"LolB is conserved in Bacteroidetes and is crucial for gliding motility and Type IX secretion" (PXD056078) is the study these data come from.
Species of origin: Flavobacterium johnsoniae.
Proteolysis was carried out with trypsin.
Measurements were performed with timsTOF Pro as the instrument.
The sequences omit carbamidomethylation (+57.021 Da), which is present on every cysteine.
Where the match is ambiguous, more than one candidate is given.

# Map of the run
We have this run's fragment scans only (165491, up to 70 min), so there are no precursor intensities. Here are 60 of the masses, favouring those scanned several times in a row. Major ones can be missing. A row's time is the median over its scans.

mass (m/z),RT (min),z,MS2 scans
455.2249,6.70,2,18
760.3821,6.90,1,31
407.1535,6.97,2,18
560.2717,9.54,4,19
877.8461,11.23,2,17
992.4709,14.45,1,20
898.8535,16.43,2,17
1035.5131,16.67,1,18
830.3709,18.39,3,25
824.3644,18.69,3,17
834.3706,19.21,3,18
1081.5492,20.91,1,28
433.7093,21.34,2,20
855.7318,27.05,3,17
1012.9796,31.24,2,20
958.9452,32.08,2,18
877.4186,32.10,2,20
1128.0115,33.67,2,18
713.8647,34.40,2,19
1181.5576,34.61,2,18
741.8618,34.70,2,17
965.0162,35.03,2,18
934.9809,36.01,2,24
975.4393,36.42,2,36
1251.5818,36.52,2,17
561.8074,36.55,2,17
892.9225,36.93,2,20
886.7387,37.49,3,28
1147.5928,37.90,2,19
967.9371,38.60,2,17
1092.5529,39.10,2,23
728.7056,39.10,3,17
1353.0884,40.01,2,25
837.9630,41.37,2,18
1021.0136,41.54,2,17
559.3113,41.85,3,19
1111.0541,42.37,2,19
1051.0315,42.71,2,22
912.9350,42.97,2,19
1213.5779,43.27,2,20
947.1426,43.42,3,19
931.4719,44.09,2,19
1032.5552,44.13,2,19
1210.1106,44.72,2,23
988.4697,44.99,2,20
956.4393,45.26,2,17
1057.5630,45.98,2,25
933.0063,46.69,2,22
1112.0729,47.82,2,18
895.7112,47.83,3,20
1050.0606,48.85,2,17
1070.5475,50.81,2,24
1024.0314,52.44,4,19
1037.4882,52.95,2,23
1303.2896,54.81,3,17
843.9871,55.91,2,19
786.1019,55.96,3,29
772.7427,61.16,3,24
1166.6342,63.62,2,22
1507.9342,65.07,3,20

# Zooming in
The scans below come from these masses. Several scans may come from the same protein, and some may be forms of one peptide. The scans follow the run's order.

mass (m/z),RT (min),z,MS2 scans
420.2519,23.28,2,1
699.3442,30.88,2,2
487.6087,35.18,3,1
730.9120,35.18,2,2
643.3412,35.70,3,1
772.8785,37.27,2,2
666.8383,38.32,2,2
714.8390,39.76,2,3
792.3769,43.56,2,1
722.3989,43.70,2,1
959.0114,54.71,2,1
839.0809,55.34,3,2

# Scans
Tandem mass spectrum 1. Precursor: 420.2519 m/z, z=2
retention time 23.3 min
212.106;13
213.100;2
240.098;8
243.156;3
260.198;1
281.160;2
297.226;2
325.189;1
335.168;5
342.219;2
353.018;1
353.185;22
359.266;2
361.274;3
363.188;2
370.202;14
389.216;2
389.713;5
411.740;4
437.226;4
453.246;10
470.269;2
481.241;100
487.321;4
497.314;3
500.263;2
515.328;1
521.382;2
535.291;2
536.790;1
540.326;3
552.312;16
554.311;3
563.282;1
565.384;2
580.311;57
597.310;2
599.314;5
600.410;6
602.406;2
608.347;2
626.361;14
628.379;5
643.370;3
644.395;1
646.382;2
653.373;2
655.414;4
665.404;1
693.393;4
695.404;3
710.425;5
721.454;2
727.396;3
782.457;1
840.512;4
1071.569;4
Assigned peaks: 260.198 y2 +LK | 359.266 y3 +V | 487.321 y4 +Q | 600.410 y5 +I | 240.098 b2 +QE[-18.0106] | 353.185 b3 +I | 481.241 b4 +Q | 580.311 b5 +V | 693.393 b6 +L | 335.168 b3-H2O | 563.282 b5-NH3 | 212.106 a2 | 325.189 a3 | 453.246 a4 | 552.312 a5 | 665.404 a6 | 411.740 precursor-NH3²⁺
Potential peptides:
1. QE[-18.0106]IQVLK 85%
2. anything else 15%

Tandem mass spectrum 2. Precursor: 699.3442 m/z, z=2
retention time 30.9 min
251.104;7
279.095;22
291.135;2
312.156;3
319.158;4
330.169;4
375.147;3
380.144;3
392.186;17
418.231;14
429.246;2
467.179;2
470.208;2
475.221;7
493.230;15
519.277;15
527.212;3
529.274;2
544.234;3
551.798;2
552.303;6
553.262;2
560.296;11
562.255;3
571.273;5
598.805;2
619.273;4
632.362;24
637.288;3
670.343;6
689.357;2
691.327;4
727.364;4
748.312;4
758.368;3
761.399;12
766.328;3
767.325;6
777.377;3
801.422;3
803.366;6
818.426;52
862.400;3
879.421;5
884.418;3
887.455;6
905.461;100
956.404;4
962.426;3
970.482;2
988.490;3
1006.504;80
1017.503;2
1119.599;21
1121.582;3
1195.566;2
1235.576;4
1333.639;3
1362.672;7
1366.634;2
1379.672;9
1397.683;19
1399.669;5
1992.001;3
Assigned peaks: 319.158 y3 +DGK | 418.231 y4 +V | 519.277 y5 +T | 632.362 y6 +I | 761.399 y7 +E | 818.426 y8 +G | 905.461 y9 +S | 1006.504 y10 +T | 1119.599 y11 +I | 560.296 y11²⁺ | 279.095 b2 +YD | 392.186 b3 +I | 493.230 b4 +T | 637.288 b6 +SG | 766.328 b7 +E | 879.421 b8 +I | 887.455 y9-H2O | 988.490 y10-H2O | 475.221 b4-H2O | 562.255 b5-H2O | 619.273 b6-H2O | 748.312 b7-H2O | 251.104 a2 | 1397.683 precursor | 312.156 DIT-H2O internal | 330.169 DIT internal
Potential peptides:
1. YDITSGEITVDGK 99%

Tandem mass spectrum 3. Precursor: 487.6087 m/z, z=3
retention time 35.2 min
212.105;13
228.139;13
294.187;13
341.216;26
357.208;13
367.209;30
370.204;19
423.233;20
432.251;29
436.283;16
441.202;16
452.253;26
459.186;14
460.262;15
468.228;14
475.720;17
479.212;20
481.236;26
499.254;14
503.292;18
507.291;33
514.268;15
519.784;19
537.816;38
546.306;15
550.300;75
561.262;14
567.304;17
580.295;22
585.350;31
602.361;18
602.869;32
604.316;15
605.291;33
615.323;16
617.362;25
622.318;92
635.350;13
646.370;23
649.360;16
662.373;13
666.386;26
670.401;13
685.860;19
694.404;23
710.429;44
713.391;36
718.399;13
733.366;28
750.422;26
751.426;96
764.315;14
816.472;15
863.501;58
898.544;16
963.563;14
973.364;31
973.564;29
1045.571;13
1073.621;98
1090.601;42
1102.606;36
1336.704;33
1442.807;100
Assigned peaks: 294.187 y2 +FK | 507.291 y4 +VN | 622.318 y5 +D | 750.422 y6 +K | 863.501 y7 +L | 432.251 y7²⁺ | 602.361 y10²⁺ +IQV | 499.254 b4 | 604.316 y5-H2O | 605.291 y5-NH3 | 481.236 b4-H2O
Potential peptides:
1. QEIQVLKDVNFK 99%

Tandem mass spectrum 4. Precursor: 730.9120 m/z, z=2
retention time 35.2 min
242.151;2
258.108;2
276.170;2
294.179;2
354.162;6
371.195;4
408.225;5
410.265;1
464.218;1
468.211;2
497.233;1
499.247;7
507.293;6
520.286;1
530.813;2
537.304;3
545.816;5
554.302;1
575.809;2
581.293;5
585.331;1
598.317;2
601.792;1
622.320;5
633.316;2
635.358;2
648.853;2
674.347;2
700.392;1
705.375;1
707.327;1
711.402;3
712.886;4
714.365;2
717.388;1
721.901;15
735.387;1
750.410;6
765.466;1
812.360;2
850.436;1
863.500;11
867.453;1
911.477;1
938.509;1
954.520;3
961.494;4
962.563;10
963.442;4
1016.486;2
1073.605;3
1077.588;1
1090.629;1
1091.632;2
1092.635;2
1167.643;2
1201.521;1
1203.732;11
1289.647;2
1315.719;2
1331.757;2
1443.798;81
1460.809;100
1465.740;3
The same neutral mass as scan 3, at another charge and at about the same time. Shared peaks include scan 3's b4, y2, y4, y5, y6 and y7.
Assigned peaks: 294.179 y2 +FK | 408.225 y3 +N | 507.293 y4 +V | 622.320 y5 +D | 750.410 y6 +K | 863.500 y7 +L | 962.563 y8 +V | 1090.629 y9 +Q | 545.816 y9²⁺ | 1203.732 y10 +I | 258.108 b2 +QE | 371.195 b3 +I | 499.247 b4 +Q | 598.317 b5 +V | 711.402 b6 +L | 954.520 b8 +KD | 1167.643 b10 +VN | 276.170 y2-H2O | 1073.605 y9-NH3 | 537.304 y9-NH3²⁺ | 1315.719 y11-NH3 | 354.162 b3-NH3 | 581.293 b5-NH3 | 575.809 b10-NH3²⁺ | 648.853 b11-H2O²⁺ | 721.901 precursor-H2O²⁺ | 1460.809 precursor | 1091.632 y9 isotope | 1092.635 y9 2nd isotope
Potential peptides:
1. QEIQVLKDVNFK 99%

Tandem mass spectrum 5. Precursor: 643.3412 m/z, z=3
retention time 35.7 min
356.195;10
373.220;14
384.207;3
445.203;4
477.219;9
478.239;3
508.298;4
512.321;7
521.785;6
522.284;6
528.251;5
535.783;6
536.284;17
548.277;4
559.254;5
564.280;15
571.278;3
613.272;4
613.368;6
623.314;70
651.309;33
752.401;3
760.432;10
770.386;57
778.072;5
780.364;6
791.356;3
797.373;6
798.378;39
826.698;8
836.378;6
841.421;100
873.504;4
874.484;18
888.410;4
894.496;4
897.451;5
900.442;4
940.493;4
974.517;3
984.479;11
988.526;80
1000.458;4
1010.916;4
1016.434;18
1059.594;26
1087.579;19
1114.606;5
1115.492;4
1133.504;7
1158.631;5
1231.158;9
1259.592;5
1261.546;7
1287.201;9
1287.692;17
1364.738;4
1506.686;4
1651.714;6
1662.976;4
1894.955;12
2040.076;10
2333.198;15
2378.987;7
Assigned peaks: 373.220 y3 +PTR | 536.284 y4 +Y | 623.314 y5 +S | 770.386 y6 +F | 841.421 y7 +A | 940.493 y8 +V | 512.321 b5 | 613.368 b6 +T | 760.432 b7 +F | 874.484 b8 +N | 988.526 b9 +N | 1158.631 b11 +VA | 356.195 y3-NH3 | 535.783 b10-NH3²⁺ | 1287.692 b12-H2O
Potential peptides:
1. IKGNVTFNNVAFSYPTR 99%

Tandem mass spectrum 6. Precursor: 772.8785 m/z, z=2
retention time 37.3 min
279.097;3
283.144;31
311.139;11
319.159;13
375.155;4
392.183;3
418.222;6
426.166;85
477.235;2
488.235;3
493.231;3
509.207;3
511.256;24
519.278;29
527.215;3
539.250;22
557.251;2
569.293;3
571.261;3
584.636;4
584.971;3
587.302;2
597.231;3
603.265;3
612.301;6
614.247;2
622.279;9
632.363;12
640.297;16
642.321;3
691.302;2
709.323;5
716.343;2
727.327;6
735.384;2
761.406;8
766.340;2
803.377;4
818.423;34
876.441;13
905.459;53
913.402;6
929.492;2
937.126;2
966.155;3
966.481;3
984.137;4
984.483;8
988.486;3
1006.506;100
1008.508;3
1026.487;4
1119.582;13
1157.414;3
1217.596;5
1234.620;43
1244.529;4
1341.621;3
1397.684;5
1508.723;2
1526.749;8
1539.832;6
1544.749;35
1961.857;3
Against scan 2, this peptide measures about 147.07 Da heavier. Recurring here: scan 2's y4, y5, y6, y7, y8, y9, y10 and y11. Moved by the same mass: scan 2's b2 to 426.166 (b3 here), b3 to 539.250 (b4 here), b4 to 640.297 (b5 here), b7 to 913.402 (b8 here), b8 to 1026.487 (b9 here).
Assigned peaks: 319.159 y3 +DGK | 418.222 y4 +V | 519.278 y5 +T | 632.363 y6 +I | 761.406 y7 +E | 818.423 y8 +G | 905.459 y9 +S | 1006.506 y10 +T | 1119.582 y11 +I | 1234.620 y12 +D | 1397.684 y13 +Y | 311.139 b2 +FY | 426.166 b3 +D | 539.250 b4 +I | 640.297 b5 +T | 727.327 b6 +S | 913.402 b8 +GE | 1026.487 b9 +I | 1341.621 b12 +TVD | 988.486 y10-H2O | 1217.596 y12-NH3 | 622.279 b5-H2O | 709.323 b6-H2O | 766.340 b7-H2O | 283.144 a2 | 511.256 a4 | 612.301 a5 | 1544.749 precursor | 279.097 YD internal | 392.183 YDI internal | 493.231 YDIT internal
Potential peptides:
1. FYDITSGEITVDGK 99%

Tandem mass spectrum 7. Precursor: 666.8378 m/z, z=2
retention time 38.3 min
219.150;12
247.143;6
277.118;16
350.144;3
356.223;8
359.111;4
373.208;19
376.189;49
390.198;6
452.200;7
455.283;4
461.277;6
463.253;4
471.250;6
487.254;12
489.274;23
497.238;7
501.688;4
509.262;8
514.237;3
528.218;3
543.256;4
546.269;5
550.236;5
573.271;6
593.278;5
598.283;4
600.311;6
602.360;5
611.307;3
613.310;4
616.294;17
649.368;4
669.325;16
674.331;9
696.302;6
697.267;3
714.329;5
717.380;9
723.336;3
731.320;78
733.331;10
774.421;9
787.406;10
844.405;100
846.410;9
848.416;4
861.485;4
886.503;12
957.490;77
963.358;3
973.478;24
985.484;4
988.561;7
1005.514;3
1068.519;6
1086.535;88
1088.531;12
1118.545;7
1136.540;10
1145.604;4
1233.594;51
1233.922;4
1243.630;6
Assigned peaks: 373.208 y3 +PEK | 487.254 y4 +N | 616.294 y5 +E | 731.320 y6 +D | 844.405 y7 +L | 957.490 y8 +L | 1086.535 y9 +E | 1233.594 y10 +F | 247.143 b2 +VF | 376.189 b3 +E | 489.274 b4 +L | 602.360 b5 +L | 717.380 b6 +D | 846.410 b7 +E | 598.283 y5-H2O | 1068.519 y9-H2O | 219.150 a2 | 461.277 a4 | 277.118 FE internal
Potential peptides:
1. VFELLDENPEK 99%

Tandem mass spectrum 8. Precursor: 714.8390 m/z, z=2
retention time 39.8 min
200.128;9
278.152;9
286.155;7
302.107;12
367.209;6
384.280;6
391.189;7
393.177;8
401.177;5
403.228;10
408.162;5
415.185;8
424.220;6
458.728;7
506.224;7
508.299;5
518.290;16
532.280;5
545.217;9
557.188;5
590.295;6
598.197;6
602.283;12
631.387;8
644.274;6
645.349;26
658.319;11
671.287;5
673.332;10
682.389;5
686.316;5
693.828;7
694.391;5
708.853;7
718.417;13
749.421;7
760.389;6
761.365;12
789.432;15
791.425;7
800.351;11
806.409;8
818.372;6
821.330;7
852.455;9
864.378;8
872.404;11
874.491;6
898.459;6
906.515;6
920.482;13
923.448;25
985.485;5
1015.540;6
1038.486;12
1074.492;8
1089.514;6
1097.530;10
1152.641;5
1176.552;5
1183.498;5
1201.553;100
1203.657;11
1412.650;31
Assigned peaks: 403.228 y3 +DLR | 532.280 y4 +E | 645.349 y5 +L | 760.389 y6 +D | 923.448 y7 +Y | 1038.486 y8 +D | 1201.553 y9 +Y | 506.224 b4 | 557.188 YDYD internal
Potential peptides:
1. NIYDYDLEDLR 99%

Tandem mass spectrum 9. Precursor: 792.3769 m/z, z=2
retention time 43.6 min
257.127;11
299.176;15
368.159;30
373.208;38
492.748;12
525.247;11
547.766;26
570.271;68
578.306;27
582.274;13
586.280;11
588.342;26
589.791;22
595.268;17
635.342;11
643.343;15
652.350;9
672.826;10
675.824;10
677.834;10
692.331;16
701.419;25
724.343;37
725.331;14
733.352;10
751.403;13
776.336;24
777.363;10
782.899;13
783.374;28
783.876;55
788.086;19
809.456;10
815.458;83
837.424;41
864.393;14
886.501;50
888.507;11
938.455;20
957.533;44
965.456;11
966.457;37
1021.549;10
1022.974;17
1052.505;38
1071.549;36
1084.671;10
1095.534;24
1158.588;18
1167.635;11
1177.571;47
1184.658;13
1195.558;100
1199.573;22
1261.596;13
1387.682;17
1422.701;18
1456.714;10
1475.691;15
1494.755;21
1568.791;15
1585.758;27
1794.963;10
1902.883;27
Assigned peaks: 373.208 y3 +PEK | 692.331 y6 +DGF | 938.455 y8 +FV | 1052.505 y9 +N | 1199.573 y10 +F | 368.159 b4-NH3 | 776.336 b7-NH3 | 783.374 precursor-H2O²⁺
Potential peptides:
1. QANAFNFVDGFPEK 90%

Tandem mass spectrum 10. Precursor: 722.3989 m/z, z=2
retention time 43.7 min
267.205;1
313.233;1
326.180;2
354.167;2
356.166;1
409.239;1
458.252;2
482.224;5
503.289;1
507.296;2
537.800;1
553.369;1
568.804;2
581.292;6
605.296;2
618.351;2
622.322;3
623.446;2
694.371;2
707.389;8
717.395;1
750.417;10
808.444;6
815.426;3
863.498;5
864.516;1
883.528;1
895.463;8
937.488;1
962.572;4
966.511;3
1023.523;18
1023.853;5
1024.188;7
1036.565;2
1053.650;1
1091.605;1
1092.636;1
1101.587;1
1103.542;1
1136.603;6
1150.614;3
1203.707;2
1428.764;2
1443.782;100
Relative to scan 3, this peptide measures about 17.02 Da lighter. Recurring here: scan 3's y4, y5, y6 and y7. Moved by the same mass: that scan's b4 to 482.224.
Assigned peaks: 507.296 y4 | 622.322 y5 +D | 750.417 y6 +K | 863.498 y7 +L | 962.572 y8 +V | 1203.707 y10 +IQ | 354.167 b3 +[-17.0265]-QEI | 482.224 b4 +Q | 581.292 b5 +V | 694.371 b6 +L | 937.488 b8 +KD | 1036.565 b9 +V | 1150.614 b10 +N | 605.296 y5-NH3 | 1443.782 precursor
Potential peptides:
1. [-17.0265]-QEIQVLKDVNFK 99%

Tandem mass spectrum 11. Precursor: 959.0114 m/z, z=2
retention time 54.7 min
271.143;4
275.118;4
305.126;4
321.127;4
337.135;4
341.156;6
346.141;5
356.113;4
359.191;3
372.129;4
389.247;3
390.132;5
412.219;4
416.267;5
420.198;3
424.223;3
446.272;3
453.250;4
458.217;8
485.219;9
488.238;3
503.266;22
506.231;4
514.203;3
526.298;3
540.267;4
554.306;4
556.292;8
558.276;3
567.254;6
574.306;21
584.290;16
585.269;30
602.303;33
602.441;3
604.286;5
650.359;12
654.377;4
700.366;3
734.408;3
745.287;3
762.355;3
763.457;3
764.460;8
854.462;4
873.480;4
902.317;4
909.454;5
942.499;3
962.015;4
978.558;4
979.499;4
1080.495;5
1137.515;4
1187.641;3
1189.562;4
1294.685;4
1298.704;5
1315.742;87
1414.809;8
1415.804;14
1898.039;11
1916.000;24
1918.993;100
Assigned peaks: 389.247 y3 +TIR | 446.272 y4 +G | 650.359 y6 +FG | 763.457 y7 +L | 1315.742 y12 | 1414.809 y13 +V | 764.460 y14²⁺ +I | 873.480 y16²⁺ +MS | 602.303 b6 | 1298.704 y12-NH3 | 372.129 b4-H2O | 485.219 b5-H2O | 584.290 b6-H2O | 585.269 b6-NH3 | 275.118 a3 | 574.306 a6 | 1415.804 y13 isotope
Potential peptides:
1. GNMSIVPQDVILFGGTIR 90%

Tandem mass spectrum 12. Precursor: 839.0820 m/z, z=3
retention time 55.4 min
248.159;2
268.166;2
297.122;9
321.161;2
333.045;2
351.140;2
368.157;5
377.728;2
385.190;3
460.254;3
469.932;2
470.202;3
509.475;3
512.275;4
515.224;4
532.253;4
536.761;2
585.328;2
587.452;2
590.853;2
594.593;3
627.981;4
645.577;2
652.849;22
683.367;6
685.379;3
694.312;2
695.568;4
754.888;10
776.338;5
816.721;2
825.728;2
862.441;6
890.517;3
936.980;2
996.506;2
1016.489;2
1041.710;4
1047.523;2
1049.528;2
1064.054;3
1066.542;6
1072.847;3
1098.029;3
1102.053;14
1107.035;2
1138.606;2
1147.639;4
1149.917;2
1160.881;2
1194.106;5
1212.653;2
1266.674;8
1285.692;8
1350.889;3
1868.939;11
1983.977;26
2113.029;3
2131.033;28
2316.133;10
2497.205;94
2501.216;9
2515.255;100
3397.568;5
Assigned peaks: 460.254 y4 | 652.849 y11²⁺ | 754.888 y13²⁺ +GF | 1983.977 y17 | 2131.033 y18 +F | 2316.133 y20 +NA | 1194.106 y21²⁺ +A | 385.190 b4 | 532.253 b5 +F | 2113.029 y18-H2O | 297.122 b3-NH3 | 368.157 b4-NH3 | 515.224 b5-NH3 | 776.338 b7-NH3 | 1098.029 b20-NH3²⁺
Potential peptides:
1. QANAFNFVDGFPEKFETLVGER 90%

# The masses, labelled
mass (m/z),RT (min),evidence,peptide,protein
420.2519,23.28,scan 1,QE[-18.0106]IQVLK,"ABC transporter, permease/ATP-binding protein (A0A1M6TKT4)"
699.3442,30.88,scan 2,YDITSGEITVDGK,"ABC transporter, permease/ATP-binding protein (A0A1M6TKT4)"
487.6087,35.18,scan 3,QEIQVLKDVNFK,"ABC transporter, permease/ATP-binding protein (A0A1M6TKT4)"
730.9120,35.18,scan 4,QEIQVLKDVNFK,"ABC transporter, permease/ATP-binding protein (A0A1M6TKT4)"
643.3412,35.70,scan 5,IKGNVTFNNVAFSYPTR,"ABC transporter, permease/ATP-binding protein (A0A1M6TKT4)"
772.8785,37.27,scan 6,FYDITSGEITVDGK,"ABC transporter, permease/ATP-binding protein (A0A1M6TKT4)"
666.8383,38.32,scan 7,VFELLDENPEK,"ABC transporter, permease/ATP-binding protein (A0A1M6TKT4)"
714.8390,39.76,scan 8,NIYDYDLEDLR,"ABC transporter, permease/ATP-binding protein (A0A1M6TKT4)"
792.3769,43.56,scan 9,QANAFNFVDGFPEK,"ABC transporter, permease/ATP-binding protein (A0A1M6TKT4)"
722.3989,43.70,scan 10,[-17.0265]-QEIQVLKDVNFK,"ABC transporter, permease/ATP-binding protein (A0A1M6TKT4)"
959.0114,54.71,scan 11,GNMSIVPQDVILFGGTIR,"ABC transporter, permease/ATP-binding protein (A0A1M6TKT4)"
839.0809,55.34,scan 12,QANAFNFVDGFPEKFETLVGER,"ABC transporter, permease/ATP-binding protein (A0A1M6TKT4)"

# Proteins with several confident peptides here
- Scans 1, 2, 3, 4, 5, 6, 7, 8, 9, 10, 11 and 12: 10 peptides of ABC transporter, permease/ATP-binding protein (SAMN05444388_11538, A0A1M6TKT4). These scans cover residues 326-336, 348-376, 403-445 and 466-487 of its 594 residues.